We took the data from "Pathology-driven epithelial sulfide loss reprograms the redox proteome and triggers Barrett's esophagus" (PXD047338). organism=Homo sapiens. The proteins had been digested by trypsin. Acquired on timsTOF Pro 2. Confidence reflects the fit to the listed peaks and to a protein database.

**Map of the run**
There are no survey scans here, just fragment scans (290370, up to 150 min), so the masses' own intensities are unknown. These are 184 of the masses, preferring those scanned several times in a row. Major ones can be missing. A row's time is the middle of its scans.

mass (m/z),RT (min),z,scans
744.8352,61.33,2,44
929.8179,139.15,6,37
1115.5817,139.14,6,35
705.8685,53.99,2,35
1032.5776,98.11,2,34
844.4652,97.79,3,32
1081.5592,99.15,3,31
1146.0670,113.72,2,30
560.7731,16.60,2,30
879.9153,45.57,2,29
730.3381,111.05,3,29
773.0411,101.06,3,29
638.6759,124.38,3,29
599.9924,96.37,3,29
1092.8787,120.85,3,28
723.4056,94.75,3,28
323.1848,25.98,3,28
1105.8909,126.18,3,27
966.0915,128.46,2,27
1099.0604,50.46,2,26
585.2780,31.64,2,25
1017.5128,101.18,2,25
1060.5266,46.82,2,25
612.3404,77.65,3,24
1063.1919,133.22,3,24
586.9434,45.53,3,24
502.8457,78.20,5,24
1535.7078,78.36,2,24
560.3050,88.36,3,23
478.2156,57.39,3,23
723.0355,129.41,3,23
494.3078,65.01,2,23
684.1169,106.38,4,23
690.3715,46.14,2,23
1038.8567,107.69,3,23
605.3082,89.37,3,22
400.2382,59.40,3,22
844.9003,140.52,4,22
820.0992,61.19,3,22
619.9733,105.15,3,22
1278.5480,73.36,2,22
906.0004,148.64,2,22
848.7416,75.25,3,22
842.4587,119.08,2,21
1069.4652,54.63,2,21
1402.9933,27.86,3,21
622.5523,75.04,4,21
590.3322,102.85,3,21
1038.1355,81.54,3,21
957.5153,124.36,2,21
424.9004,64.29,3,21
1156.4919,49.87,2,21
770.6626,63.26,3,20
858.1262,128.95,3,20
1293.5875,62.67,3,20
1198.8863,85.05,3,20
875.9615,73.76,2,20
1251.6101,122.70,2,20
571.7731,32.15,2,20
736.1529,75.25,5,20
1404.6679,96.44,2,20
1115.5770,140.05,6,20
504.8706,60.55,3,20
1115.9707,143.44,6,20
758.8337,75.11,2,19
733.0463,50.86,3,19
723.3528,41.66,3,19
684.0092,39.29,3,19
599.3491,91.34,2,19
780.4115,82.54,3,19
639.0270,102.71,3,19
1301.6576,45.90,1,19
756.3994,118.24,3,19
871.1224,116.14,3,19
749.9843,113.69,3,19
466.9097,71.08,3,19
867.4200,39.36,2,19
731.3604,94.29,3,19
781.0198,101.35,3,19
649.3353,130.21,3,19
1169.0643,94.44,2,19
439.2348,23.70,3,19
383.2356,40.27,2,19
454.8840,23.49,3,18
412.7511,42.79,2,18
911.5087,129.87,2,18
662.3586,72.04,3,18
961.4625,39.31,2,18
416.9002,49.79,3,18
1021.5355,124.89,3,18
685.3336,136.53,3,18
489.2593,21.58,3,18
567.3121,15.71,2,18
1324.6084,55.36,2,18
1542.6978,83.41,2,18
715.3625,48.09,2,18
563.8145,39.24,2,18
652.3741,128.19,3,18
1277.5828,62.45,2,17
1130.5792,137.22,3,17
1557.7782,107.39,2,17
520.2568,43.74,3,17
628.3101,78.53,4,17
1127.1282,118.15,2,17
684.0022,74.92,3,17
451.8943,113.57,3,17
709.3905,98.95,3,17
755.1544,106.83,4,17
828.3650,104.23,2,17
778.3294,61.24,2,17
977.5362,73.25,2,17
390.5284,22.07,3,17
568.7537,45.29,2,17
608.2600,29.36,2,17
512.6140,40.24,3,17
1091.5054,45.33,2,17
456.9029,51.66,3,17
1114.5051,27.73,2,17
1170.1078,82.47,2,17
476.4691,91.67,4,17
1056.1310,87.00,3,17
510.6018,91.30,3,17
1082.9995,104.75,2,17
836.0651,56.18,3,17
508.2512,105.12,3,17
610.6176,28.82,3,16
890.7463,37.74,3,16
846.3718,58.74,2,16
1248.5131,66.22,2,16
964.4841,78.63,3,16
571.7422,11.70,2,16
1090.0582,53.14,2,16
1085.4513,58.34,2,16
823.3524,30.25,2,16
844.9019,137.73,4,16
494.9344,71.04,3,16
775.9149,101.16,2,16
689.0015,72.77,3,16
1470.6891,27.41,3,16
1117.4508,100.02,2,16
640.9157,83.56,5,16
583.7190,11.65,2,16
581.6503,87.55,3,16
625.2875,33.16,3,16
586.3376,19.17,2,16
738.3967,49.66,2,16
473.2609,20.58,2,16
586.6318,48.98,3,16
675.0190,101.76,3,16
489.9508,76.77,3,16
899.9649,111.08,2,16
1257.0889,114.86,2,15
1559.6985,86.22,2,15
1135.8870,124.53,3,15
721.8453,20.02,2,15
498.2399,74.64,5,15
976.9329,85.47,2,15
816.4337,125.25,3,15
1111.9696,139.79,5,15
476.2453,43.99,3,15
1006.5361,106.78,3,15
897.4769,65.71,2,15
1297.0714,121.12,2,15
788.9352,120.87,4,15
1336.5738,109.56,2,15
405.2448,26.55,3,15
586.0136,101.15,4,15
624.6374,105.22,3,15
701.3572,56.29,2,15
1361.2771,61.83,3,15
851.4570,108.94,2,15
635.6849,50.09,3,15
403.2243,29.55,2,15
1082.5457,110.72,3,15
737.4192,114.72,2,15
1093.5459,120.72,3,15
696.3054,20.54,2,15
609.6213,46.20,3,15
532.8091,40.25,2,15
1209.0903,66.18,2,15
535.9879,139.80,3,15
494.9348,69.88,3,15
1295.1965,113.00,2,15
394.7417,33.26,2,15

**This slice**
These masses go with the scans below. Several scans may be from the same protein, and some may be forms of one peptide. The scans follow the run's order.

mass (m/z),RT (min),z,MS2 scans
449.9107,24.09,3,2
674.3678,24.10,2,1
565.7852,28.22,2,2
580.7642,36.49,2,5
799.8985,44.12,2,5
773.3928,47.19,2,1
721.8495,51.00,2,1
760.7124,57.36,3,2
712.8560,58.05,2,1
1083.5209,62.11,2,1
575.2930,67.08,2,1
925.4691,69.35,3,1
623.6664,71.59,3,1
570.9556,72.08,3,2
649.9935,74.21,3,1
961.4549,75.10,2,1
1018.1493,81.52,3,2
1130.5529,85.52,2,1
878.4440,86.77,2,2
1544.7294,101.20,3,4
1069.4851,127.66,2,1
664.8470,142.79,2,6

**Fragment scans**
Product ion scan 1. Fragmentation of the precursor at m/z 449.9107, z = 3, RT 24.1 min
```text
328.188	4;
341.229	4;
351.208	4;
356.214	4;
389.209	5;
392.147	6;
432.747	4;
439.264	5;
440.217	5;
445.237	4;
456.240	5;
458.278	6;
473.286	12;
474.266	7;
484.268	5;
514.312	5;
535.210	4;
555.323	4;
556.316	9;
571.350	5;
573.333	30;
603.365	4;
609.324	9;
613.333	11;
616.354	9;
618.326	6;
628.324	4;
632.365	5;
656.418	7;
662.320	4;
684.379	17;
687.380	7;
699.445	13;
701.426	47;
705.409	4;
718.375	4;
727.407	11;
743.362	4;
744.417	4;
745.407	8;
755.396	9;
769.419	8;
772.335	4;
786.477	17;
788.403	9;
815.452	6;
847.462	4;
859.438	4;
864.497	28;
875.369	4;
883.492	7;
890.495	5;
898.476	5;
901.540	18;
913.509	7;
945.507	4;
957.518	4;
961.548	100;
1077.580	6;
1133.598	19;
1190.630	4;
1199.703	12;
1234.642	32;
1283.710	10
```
First choice: ITGDPYKVQQAK [confident, 99%]
Protein: Far upstream element-binding protein 1 (FUBP1, Q96AE4)
Assigned peaks: [(432.747, "y7++"), (474.266, "y4"), (556.316, "y5-NH3"), (573.333, "y5"), (701.426, "y6"), (847.462, "y7-NH3"), (864.497, "y7"), (961.548, "y8"), (1133.598, "y10"), (1234.642, "y11")]

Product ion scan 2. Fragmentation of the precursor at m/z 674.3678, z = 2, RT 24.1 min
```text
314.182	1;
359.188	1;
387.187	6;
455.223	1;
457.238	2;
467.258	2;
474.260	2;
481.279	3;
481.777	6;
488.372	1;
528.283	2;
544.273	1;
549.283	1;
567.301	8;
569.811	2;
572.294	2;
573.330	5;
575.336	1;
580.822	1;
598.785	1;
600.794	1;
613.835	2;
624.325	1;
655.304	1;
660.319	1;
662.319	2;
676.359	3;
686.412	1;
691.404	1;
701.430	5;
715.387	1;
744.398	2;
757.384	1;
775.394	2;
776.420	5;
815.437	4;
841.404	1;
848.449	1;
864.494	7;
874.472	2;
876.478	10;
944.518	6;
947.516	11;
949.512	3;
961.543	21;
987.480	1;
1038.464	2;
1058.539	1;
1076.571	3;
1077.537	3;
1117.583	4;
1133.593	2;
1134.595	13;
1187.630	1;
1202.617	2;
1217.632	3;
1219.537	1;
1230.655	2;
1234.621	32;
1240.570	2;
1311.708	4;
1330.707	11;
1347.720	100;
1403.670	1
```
The same neutral mass as scan 1, in a different charge state and at about the same time. Shared peaks include that scan's y4, y5, y6, y7, y8 and y10.
First choice: ITGDPYKVQQAK [confident, 99%]
Protein: Far upstream element-binding protein 1 (FUBP1, Q96AE4)
Assigned peaks: [(387.187, "b4"), (457.238, "y4-NH3"), (474.260, "y4"), (481.279, "y8++"), (567.301, "y10++"), (573.330, "y5"), (701.430, "y6"), (744.398, "int PYKVQQ"), (757.384, "b7-H2O"), (775.394, "b7"), (864.494, "y7"), (874.472, "b8"), (944.518, "y8-NH3"), (961.543, "y8"), (1076.571, "y9"), (1133.593, "y10"), (1347.720, "precursor")]

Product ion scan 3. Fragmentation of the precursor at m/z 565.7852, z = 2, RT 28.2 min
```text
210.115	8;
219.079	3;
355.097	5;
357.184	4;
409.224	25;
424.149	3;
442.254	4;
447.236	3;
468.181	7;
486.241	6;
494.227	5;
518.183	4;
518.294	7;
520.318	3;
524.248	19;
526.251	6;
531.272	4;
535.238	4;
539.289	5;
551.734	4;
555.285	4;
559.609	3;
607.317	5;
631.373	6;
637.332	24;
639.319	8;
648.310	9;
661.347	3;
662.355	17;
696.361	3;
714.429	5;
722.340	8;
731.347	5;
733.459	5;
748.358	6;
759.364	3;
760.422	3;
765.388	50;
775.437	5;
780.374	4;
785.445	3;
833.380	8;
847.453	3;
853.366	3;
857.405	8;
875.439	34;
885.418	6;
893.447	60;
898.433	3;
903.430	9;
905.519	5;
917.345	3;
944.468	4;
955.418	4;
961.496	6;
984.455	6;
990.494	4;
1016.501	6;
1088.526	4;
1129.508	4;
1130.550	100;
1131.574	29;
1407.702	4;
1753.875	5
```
First choice: GT[-18.0106]PQQIDYAR [fairly confident, 90%]
Protein: Far upstream element-binding protein 1 (FUBP1, Q96AE4)
Assigned peaks: [(409.224, "y3"), (447.236, "y7++"), (494.227, "b5"), (524.248, "y4"), (607.317, "b6"), (637.332, "y5"), (722.340, "b7"), (748.358, "y6-NH3"), (765.388, "y6"), (875.439, "y7-H2O"), (885.418, "b8"), (893.447, "y7"), (990.494, "y8")]

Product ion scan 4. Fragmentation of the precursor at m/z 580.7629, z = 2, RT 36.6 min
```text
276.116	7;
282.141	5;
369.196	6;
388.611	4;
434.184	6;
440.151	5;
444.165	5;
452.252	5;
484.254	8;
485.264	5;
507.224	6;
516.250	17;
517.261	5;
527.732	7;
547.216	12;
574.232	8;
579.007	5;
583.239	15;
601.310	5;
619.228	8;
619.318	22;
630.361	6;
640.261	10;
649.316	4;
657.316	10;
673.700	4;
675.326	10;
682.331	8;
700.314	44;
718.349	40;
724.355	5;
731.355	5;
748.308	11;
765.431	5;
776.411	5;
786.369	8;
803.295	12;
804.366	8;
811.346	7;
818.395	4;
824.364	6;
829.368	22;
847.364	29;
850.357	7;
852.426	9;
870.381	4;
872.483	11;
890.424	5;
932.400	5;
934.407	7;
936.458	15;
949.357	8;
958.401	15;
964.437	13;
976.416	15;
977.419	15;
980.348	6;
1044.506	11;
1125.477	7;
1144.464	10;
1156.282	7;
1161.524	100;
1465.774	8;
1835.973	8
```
First choice: no reliable match

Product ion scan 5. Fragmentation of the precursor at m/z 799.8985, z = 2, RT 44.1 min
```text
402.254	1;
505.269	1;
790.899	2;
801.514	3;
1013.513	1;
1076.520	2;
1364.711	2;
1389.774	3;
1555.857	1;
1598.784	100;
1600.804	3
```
First choice: YAAVTQFEATDARR [tentative, 60%]; or another sequence or form [tentative, 40%]
Protein: Puromycin-sensitive aminopeptidase (NPEPPS, P55786) (or a close relative), if the peptide is right
Assigned peaks: [(402.254, "y3"), (790.899, "precursor-H2O++"), (1076.520, "y9-NH3"), (1364.711, "y12"), (1598.784, "precursor")]

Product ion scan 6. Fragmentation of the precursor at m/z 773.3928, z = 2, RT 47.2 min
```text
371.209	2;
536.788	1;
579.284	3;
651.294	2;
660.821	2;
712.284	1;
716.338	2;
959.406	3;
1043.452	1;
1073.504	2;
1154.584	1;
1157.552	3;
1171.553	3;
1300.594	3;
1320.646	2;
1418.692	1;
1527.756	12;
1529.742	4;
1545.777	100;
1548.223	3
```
First choice: KPYPDDENLVEVK [fairly confident, 90%]
Protein: Puromycin-sensitive aminopeptidase (NPEPPS, P55786) (or a close relative)
Assigned peaks: [(371.209, "b3-H2O"), (579.284, "y10++"), (660.821, "y11++"), (716.338, "b6"), (959.406, "b8"), (1157.552, "y10"), (1171.553, "b10"), (1300.594, "b11"), (1320.646, "y11"), (1545.777, "precursor")]

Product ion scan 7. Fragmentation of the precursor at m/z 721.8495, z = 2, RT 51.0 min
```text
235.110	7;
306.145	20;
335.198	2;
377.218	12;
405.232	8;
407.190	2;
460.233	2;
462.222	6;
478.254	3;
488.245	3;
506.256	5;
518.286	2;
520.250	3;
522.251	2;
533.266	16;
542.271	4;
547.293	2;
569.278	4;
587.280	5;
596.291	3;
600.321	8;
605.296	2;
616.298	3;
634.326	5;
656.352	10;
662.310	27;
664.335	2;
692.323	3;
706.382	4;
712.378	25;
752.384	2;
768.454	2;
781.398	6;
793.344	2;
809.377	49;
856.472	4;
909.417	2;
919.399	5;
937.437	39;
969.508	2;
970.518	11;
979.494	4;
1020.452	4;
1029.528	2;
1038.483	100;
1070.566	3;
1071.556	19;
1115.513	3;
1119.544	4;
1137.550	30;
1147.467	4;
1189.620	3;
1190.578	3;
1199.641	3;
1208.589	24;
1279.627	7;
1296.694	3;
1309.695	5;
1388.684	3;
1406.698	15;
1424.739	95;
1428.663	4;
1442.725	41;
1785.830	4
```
First choice: YAAVTQFEATDAR [confident, 99%]
Protein: Puromycin-sensitive aminopeptidase (NPEPPS, P55786) (or a close relative)
Assigned peaks: [(235.110, "b2"), (306.145, "b3"), (488.245, "b5-H2O"), (506.256, "b5"), (533.266, "y5"), (569.278, "y10++"), (596.291, "y11-NH3++"), (634.326, "b6"), (662.310, "y6"), (809.377, "y7"), (937.437, "y8"), (1038.483, "y9"), (1119.544, "y10-H2O"), (1137.550, "y10"), (1190.578, "y11-H2O"), (1208.589, "y11"), (1279.627, "y12")]

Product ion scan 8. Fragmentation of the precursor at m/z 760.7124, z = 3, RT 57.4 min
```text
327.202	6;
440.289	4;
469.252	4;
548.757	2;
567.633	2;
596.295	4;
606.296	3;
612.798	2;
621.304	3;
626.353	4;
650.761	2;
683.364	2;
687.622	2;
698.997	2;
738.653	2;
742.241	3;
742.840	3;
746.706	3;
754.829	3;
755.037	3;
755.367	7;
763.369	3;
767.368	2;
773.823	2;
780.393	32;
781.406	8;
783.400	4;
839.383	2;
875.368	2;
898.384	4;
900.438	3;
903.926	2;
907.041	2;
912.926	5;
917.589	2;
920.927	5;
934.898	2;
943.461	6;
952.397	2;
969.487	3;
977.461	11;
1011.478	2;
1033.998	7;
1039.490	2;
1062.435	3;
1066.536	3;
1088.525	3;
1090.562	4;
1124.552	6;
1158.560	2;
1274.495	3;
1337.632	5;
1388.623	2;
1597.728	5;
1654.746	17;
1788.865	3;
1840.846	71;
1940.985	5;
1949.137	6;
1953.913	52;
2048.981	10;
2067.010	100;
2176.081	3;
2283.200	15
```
First choice: NVIIWGNHSSTQYPDVNHAK [fairly confident, 90%]
Protein: Malate dehydrogenase, cytoplasmic (MDH1, P40925)
Assigned peaks: [(327.202, "b3"), (440.289, "b4"), (469.252, "y4"), (596.295, "b11-H2O++"), (621.304, "y11-H2O++"), (755.037, "precursor-NH3+++"), (755.367, "precursor-NH3+++ M+1"), (763.369, "y7-NH3"), (780.393, "y7"), (920.927, "y16++"), (943.461, "y8"), (977.461, "y17++"), (1033.998, "y18++"), (1090.562, "b10-H2O"), (1597.728, "y14"), (1654.746, "y15"), (1840.846, "y16"), (1953.913, "y17"), (2048.981, "y18-H2O"), (2067.010, "y18")]

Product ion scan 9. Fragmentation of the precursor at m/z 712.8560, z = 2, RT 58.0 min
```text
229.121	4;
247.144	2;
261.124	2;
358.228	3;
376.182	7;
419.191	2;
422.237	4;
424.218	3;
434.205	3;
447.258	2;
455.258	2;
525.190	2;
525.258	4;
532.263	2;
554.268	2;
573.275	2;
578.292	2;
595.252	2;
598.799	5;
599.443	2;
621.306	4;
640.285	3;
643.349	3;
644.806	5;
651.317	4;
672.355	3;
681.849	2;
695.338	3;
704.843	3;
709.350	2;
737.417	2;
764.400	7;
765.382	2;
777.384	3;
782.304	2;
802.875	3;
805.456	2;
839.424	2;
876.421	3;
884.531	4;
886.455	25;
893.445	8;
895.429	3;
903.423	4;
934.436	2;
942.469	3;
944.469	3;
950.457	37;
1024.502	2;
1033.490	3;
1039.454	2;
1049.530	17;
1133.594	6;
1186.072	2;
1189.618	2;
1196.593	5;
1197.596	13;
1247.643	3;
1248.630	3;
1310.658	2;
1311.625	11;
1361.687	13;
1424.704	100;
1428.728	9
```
First choice: IDFVGELNDKM[+15.9949]K [confident, 99%]
Protein: Puromycin-sensitive aminopeptidase (NPEPPS, P55786) (or a close relative)
Assigned peaks: [(229.121, "b2"), (376.182, "b3"), (419.191, "int DFVG"), (422.237, "y3"), (525.258, "y9++"), (598.799, "y10++"), (651.317, "y5"), (764.400, "y6"), (876.421, "y7-NH3"), (886.455, "y8-CH4SO"), (893.445, "y7"), (950.457, "y8"), (1049.530, "y9"), (1196.593, "y10"), (1311.625, "y11"), (1424.704, "precursor")]

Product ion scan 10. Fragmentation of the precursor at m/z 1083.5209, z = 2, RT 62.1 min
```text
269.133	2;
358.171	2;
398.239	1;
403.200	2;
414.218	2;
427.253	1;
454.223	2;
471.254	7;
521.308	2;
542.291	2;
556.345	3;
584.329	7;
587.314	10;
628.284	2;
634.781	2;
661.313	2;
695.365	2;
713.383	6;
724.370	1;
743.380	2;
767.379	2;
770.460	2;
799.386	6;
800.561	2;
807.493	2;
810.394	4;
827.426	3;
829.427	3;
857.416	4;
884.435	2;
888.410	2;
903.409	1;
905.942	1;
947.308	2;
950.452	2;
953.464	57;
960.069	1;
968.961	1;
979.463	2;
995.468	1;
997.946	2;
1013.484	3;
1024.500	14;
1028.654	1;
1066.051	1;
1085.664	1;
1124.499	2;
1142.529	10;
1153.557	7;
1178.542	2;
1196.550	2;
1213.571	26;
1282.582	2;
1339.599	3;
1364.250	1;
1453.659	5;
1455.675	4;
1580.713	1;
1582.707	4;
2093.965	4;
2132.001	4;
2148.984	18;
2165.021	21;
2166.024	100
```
First choice: AASQILENGEEAPGPDPSLDR [confident, 99%]
Protein: Synaptotagmin-like protein 1 (SYTL1, Q8IYJ3)
Assigned peaks: [(358.171, "b4"), (454.223, "b5-NH3"), (471.254, "b5"), (556.345, "a6"), (584.329, "b6"), (587.314, "y5"), (661.313, "y13-H2O++"), (695.365, "b7-H2O"), (713.383, "b7"), (799.386, "y7"), (810.394, "b8-NH3"), (827.426, "b8"), (884.435, "b9"), (953.464, "y9"), (968.961, "y18++"), (995.468, "b10-H2O"), (1013.484, "b10"), (1024.500, "y10"), (1142.529, "b11"), (1153.557, "y11"), (1196.550, "b12-NH3"), (1213.571, "b12"), (1282.582, "y12"), (1339.599, "y13"), (1453.659, "y14"), (1582.707, "y15"), (2166.024, "precursor")]

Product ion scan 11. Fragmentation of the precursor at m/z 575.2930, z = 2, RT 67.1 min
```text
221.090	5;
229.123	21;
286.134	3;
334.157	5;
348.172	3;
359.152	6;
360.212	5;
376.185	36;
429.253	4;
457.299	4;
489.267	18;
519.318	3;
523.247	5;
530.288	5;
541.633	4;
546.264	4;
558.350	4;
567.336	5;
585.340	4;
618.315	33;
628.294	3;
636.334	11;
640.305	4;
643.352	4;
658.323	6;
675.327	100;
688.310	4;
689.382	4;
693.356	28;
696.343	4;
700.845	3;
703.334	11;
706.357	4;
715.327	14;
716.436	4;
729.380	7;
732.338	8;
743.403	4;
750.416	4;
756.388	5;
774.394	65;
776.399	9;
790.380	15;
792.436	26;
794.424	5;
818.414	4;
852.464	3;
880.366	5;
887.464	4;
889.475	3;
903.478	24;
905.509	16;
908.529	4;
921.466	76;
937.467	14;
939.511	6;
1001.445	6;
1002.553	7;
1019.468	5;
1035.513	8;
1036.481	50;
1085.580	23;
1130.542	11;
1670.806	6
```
Relative to scan 9, the neutral mass is about 275.13 Da lighter. Recurring here: scan 9's b3. Shifted by that mass: that scan's y6 to 489.267 (y4 here), y7 to 618.315 (y5 here), y8 to 675.327 (y6 here), y10 to 921.466 (y8 here), y11 to 1036.481 (y9 here).
First choice: IDFVGELNDK [confident, 99%]
Protein: Puromycin-sensitive aminopeptidase (NPEPPS, P55786) (or a close relative)
Assigned peaks: [(359.152, "y3-NH3"), (376.185, "b3"), (489.267, "y4"), (618.315, "y5"), (675.327, "y6"), (756.388, "b7-H2O"), (774.394, "b7"), (921.466, "y8"), (1019.468, "y9-NH3"), (1036.481, "y9")]

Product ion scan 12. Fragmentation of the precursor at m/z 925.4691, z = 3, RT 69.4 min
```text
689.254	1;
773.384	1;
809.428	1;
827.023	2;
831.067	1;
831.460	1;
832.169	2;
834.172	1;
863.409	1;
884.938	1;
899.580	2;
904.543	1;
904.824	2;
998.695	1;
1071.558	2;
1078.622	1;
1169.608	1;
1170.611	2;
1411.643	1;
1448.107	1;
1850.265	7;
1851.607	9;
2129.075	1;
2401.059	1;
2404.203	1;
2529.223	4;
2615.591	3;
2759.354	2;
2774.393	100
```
First choice: VALSNM[+15.9949]NVIDRKPYPDDENLVEVK [tentative, 60%]; or another sequence or form [tentative, 40%]
Protein: Puromycin-sensitive aminopeptidase (NPEPPS, P55786) (or a close relative), if the peptide is right
Assigned peaks: [(773.384, "y13++"), (809.428, "b14++"), (2404.203, "y20"), (2529.223, "b22"), (2774.393, "precursor")]

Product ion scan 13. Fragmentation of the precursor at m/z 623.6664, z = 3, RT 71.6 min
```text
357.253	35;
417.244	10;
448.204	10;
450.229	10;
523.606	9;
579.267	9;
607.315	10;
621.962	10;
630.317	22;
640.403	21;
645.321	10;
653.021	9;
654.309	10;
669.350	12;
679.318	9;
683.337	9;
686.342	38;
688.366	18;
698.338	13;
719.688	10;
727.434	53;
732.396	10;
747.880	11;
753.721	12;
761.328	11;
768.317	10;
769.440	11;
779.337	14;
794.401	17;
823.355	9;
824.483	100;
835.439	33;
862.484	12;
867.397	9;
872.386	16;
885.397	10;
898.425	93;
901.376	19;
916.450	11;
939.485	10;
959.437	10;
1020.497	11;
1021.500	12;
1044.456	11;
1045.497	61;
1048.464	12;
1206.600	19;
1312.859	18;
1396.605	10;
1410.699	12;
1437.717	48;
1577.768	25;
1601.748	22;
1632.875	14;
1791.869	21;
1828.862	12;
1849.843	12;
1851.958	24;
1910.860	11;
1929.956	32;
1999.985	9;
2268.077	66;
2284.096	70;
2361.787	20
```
First choice: LRETEGPDFPSPSVPLK [fairly confident, 90%]
Protein: Synaptotagmin-like protein 1 (SYTL1, Q8IYJ3)
Assigned peaks: [(357.253, "y3"), (640.403, "y6"), (686.342, "b6"), (698.338, "b13-H2O++"), (727.434, "y7"), (824.483, "y8"), (898.425, "b8"), (1045.497, "b9")]

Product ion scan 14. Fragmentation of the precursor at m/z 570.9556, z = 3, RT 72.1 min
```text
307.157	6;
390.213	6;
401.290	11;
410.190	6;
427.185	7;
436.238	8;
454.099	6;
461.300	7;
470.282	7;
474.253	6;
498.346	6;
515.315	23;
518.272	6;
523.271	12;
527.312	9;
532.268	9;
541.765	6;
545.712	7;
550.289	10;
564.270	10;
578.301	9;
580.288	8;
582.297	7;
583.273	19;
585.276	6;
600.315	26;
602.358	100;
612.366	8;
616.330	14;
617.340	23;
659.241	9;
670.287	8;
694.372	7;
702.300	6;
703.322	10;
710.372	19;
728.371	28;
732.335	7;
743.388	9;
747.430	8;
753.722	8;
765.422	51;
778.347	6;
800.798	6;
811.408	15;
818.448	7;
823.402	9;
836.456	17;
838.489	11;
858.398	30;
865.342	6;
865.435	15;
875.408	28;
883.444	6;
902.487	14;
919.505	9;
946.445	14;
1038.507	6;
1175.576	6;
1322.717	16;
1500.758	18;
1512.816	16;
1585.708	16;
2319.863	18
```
First choice: [-18.0106]-EVNKFQM[+15.9949]AYSNLLR [leaning, 65%]; or another sequence or form [doubtful, 35%]
Protein: Signal recognition particle 14 kDa protein (SRP14, P37108), if the peptide is right
Assigned peaks: [(390.213, "int NKF"), (401.290, "y3"), (518.272, "int NKFQ"), (582.297, "b5-H2O"), (600.315, "b5"), (602.358, "y5"), (703.322, "b12-H2O++"), (728.371, "b6"), (765.422, "y6"), (811.408, "b7-CH4SO"), (818.448, "y7-H2O"), (836.456, "y7"), (875.408, "b7"), (946.445, "b8"), (1322.717, "y11-CH4SO"), (1500.758, "y12")]

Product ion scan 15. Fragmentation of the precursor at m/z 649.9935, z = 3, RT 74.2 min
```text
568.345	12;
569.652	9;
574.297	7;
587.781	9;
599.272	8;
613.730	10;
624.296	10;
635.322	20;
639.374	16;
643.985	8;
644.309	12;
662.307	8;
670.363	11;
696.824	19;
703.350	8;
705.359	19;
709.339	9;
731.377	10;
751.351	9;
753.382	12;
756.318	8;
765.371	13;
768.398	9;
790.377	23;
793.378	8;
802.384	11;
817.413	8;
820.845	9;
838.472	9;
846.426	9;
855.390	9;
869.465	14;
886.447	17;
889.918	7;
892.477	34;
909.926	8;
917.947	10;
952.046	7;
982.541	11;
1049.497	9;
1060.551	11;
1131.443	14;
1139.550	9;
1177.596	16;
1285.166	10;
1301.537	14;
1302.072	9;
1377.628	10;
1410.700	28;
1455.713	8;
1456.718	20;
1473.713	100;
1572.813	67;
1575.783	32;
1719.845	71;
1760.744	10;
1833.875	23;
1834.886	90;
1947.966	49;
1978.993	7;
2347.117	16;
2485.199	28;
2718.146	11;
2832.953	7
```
Compared with scan 9, the neutral mass is about 523.26 Da heavier. Shifted by that mass: that scan's y8 to 1473.713 (y12 here), y9 to 1572.813 (y13 here), y10 to 1719.845 (y14 here), y11 to 1834.886 (y15 here).
First choice: IDFVGELNDKM[+15.9949]KGFYR [fairly confident, 90%]
Protein: Puromycin-sensitive aminopeptidase (NPEPPS, P55786) (or a close relative)
Assigned peaks: [(587.781, "y9++"), (635.322, "y10-H2O++"), (643.985, "precursor-H2O+++"), (644.309, "precursor-NH3+++"), (670.363, "y5"), (817.413, "y6"), (917.947, "y15++"), (1455.713, "y12-H2O"), (1456.718, "y12-NH3"), (1473.713, "y12"), (1572.813, "y13"), (1719.845, "y14"), (1834.886, "y15"), (1947.966, "precursor")]

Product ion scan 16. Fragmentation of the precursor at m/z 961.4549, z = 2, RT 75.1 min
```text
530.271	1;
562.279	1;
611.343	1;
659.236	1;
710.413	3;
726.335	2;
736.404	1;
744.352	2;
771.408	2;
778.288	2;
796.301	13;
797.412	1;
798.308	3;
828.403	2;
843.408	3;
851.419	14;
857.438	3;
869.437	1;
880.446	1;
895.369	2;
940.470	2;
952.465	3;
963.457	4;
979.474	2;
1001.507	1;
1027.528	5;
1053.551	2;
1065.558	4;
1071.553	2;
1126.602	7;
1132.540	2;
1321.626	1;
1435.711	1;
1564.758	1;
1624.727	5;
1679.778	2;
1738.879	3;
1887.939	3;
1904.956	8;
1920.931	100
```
First choice: LAVPTEVSTEVPEM[+15.9949]DTST [tentative, 60%]; or another sequence or form [tentative, 40%]
Protein: Zinc finger protein 593 (ZNF593, O00488), if the peptide is right
Assigned peaks: [(611.343, "b6"), (710.413, "b7"), (778.288, "y7-H2O"), (796.301, "y7"), (895.369, "y8"), (1027.528, "b10"), (1126.602, "b11")]

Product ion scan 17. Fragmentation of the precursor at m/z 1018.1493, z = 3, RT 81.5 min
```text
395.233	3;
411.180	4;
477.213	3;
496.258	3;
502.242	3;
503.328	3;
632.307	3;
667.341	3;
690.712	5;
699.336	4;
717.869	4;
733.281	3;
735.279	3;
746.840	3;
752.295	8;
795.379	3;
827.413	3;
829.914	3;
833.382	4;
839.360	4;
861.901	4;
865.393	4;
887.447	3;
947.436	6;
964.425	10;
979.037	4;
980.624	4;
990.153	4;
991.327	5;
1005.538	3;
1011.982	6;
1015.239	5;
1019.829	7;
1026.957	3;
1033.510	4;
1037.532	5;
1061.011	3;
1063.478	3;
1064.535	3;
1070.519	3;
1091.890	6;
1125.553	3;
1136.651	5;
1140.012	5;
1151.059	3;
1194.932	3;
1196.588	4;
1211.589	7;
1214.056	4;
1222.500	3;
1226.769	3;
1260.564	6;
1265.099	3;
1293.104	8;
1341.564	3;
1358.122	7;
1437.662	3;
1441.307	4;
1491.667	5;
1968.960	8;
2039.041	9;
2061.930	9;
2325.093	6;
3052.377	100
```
First choice: KM[+15.9949]GQAVPAPTGAPPGGQPDYSAAWAEYYR [tentative, 60%]; or another sequence or form [tentative, 40%]
Protein: Far upstream element-binding protein 1 (FUBP1, Q96AE4), if the peptide is right
Assigned peaks: [(829.914, "b18++"), (887.447, "b19++"), (964.425, "y17++"), (1125.553, "b12"), (1358.122, "b27++"), (1491.667, "y12"), (2325.093, "y22")]

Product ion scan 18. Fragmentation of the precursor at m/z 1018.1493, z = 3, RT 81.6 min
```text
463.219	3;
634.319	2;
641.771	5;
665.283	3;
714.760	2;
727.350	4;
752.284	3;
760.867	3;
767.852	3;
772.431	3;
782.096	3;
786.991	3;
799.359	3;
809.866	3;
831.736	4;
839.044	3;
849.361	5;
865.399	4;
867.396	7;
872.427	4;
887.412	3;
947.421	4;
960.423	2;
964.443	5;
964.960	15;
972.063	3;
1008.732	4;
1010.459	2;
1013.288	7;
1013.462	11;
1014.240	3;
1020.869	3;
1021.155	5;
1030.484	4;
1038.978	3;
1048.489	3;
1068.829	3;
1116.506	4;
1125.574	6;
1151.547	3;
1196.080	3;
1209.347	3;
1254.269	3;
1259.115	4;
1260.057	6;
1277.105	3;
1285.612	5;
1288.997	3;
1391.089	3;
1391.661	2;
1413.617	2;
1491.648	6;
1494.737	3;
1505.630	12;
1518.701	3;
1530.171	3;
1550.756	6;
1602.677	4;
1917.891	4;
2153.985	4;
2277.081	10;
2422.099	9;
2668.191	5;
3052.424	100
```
First choice: KM[+15.9949]GQAVPAPTGAPPGGQPDYSAAWAEYYR [tentative, 60%]; or another sequence or form [tentative, 40%]
Protein: Far upstream element-binding protein 1 (FUBP1, Q96AE4), if the peptide is right
Assigned peaks: [(867.396, "y15++"), (887.412, "y6"), (964.443, "y17++"), (1038.978, "b22-H2O++"), (1116.506, "y9"), (1125.574, "b12"), (1491.648, "y12"), (1602.677, "y13-NH3"), (2422.099, "y23"), (3052.424, "precursor")]

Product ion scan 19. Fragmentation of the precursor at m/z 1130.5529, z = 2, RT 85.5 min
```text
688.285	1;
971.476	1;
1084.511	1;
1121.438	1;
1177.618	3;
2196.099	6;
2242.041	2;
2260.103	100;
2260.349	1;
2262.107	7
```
First choice: SVM[+15.9949]TEEYKVPDGM[+15.9949]VGFIIGR [tentative, 60%]; or another sequence or form [tentative, 40%]
Protein: Far upstream element-binding protein 1 (FUBP1, Q96AE4), if the peptide is right
Assigned peaks: [(1177.618, "y11"), (2260.103, "precursor")]

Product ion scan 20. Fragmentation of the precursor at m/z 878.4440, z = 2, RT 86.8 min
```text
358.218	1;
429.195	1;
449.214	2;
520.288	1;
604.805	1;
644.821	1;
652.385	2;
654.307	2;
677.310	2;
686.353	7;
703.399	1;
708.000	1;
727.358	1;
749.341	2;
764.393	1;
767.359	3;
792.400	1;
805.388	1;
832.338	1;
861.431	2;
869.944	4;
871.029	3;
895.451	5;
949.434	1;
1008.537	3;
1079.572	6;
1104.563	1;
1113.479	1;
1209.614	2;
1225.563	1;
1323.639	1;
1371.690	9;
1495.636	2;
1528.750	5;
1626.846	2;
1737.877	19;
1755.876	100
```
First choice: EVGVYEALKDDSW[+3.9949]LK [fairly confident, 85%]; or another sequence or form [doubtful, 15%]
Protein: Malate dehydrogenase, cytoplasmic (MDH1, P40925)
Assigned peaks: [(604.805, "y10++"), (677.310, "b6"), (686.353, "y11++"), (727.358, "y12-NH3++"), (749.341, "y6-H2O"), (764.393, "y13++"), (767.359, "y6"), (805.388, "b14++"), (861.431, "b8"), (869.944, "precursor-NH3++"), (895.451, "y7"), (1008.537, "y8"), (1079.572, "y9"), (1104.563, "b10"), (1371.690, "y11"), (1626.846, "y14"), (1755.876, "precursor")]

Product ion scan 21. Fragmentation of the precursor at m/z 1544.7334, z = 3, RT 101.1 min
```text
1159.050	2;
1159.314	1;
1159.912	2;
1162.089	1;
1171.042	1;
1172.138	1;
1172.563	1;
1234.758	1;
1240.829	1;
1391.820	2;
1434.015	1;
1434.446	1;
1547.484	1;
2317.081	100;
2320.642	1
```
First choice: HM[+15.9949]PSEFHLFLDHIASLDYFTKPDYQLIMSVFENSMKER [doubtful, 20%]; or HMPSEFHLFLDHIASLDYFTKPDYQLIM[+15.9949]SVFENSMKER [doubtful, 20%]; or HMPSEFHLFLDHIASLDYFTKPDYQLIMSVFENSM[+15.9949]KER [doubtful, 20%]; or another sequence or form [tentative, 40%]
Protein: Tau-tubulin kinase 1 (TTBK1, Q5TCY1), if the peptide is right
Assigned peaks (best match): [(1159.050, "b19++"), (2317.081, "b19")]

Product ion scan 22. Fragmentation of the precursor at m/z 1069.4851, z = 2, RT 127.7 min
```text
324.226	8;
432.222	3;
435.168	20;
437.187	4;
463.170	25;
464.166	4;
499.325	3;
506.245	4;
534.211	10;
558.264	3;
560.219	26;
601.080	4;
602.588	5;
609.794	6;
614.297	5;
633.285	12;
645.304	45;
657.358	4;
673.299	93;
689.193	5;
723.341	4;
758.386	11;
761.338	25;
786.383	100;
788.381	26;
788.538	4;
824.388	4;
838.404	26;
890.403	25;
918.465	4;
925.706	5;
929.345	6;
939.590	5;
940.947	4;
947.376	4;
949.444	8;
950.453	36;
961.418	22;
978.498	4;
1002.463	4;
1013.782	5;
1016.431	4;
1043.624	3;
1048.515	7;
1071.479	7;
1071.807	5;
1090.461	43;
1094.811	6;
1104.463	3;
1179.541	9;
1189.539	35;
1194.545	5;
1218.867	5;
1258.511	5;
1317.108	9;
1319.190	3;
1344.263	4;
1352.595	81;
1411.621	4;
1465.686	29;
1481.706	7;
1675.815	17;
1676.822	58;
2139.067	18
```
First choice: [-17.0265]-QM[+15.9949]GFPLIYVEAEQVEDDR [confident, 99%]
Protein: Puromycin-sensitive aminopeptidase (NPEPPS, P55786)
Assigned peaks: [(324.226, "int PLI"), (435.168, "a4"), (463.170, "b4"), (534.211, "y4"), (560.219, "b5"), (633.285, "y5"), (645.304, "a6"), (673.299, "b6"), (758.386, "a7"), (761.338, "y6"), (786.383, "b7"), (838.404, "y14++"), (949.444, "b8"), (961.418, "y8"), (1048.515, "b9"), (1090.461, "y9"), (1189.539, "y10"), (1352.595, "y11"), (1465.686, "y12"), (1675.815, "y14")]

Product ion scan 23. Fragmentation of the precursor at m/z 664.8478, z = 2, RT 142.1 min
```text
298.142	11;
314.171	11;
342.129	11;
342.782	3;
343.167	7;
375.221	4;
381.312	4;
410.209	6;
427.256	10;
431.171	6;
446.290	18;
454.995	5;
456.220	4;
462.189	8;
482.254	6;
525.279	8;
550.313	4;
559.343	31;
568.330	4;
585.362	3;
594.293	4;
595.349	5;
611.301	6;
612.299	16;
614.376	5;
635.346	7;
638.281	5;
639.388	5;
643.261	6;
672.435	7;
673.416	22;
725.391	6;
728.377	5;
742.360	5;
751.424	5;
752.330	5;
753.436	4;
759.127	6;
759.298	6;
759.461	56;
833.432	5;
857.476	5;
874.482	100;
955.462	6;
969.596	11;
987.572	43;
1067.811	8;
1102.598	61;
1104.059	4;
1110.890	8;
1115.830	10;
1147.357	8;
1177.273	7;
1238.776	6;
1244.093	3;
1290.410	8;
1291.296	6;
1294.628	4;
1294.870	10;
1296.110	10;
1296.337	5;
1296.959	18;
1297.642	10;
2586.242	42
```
First choice: EDPPMSLRTVAL [fairly confident, 90%]
Protein: Phospholipase B1, membrane-associated (PLB1, Q6P1J6)
Assigned peaks: [(342.129, "b3"), (672.435, "y6"), (752.330, "b7-H2O"), (759.461, "y7"), (987.572, "y9")]
Likely interfering peptide: NLDLDSIIAEVK [z=2] - y3 375.221, y5 559.343, y8 874.482, y10 1102.598

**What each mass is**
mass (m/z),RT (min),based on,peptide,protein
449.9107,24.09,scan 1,ITGDPYKVQQAK,FUBP1
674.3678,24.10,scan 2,ITGDPYKVQQAK,FUBP1
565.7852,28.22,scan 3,GT[-18.0106]PQQIDYAR,FUBP1
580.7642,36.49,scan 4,unlabelled,-
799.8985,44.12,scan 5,YAAVTQFEATDARR (uncertain),"NPEPPS (or a close relative), if the peptide is right"
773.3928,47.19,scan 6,KPYPDDENLVEVK,NPEPPS (or a close relative)
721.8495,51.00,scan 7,YAAVTQFEATDAR,NPEPPS (or a close relative)
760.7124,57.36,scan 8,NVIIWGNHSSTQYPDVNHAK,MDH1
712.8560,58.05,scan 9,IDFVGELNDKM[+15.9949]K,NPEPPS (or a close relative)
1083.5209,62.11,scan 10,AASQILENGEEAPGPDPSLDR,SYTL1
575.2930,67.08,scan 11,IDFVGELNDK,NPEPPS (or a close relative)
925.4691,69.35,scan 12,VALSNM[+15.9949]NVIDRKPYPDDENLVEVK (uncertain),"NPEPPS (or a close relative), if the peptide is right"
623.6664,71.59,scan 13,LRETEGPDFPSPSVPLK,SYTL1
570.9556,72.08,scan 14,[-18.0106]-EVNKFQM[+15.9949]AYSNLLR (uncertain),"SRP14, if the peptide is right"
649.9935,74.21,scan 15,IDFVGELNDKM[+15.9949]KGFYR,NPEPPS (or a close relative)
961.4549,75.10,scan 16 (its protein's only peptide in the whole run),LAVPTEVSTEVPEM[+15.9949]DTST (uncertain),"ZNF593, if the peptide is right (rests on one peptide)"
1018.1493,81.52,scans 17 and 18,KM[+15.9949]GQAVPAPTGAPPGGQPDYSAAWAEYYR (uncertain),"FUBP1, if the peptide is right"
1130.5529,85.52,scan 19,SVM[+15.9949]TEEYKVPDGM[+15.9949]VGFIIGR (uncertain),"FUBP1, if the peptide is right"
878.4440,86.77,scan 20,EVGVYEALKDDSW[+3.9949]LK,MDH1
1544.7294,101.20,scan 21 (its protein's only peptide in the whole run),HM[+15.9949]PSEFHLFLDHIASLDYFTKPDYQLIMSVFENSMKER (only a guess),"TTBK1, if the peptide is right (rests on one peptide)"
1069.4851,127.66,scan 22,[-17.0265]-QM[+15.9949]GFPLIYVEAEQVEDDR,NPEPPS
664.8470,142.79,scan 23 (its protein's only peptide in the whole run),EDPPMSLRTVAL,PLB1 (rests on one peptide)

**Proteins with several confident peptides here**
- Scans 1, 2 and 3: 2 peptides of Far upstream element-binding protein 1 (FUBP1, Q96AE4). These scans cover residues 237-248 and 431-440 of its 644 residues. Scans 17, 18 and 19 may belong here too.
- Scans 6, 7, 9, 11, 15 and 22: 6 peptides of Puromycin-sensitive aminopeptidase (NPEPPS, P55786). These scans cover residues 146-161, 173-185, 222-234 and 500-517 of its 919 residues. 5 of the peptides could also come from a close relative. Scans 5 and 12 may belong here too.
- Scans 8 and 20: 2 peptides of Malate dehydrogenase, cytoplasmic (MDH1, P40925). These scans cover residues 180-199 and 206-220 of its 334 residues.
- Scans 10 and 13: 2 peptides of Synaptotagmin-like protein 1 (SYTL1, Q8IYJ3). These scans cover residues 149-165 and 214-234 of its 562 residues.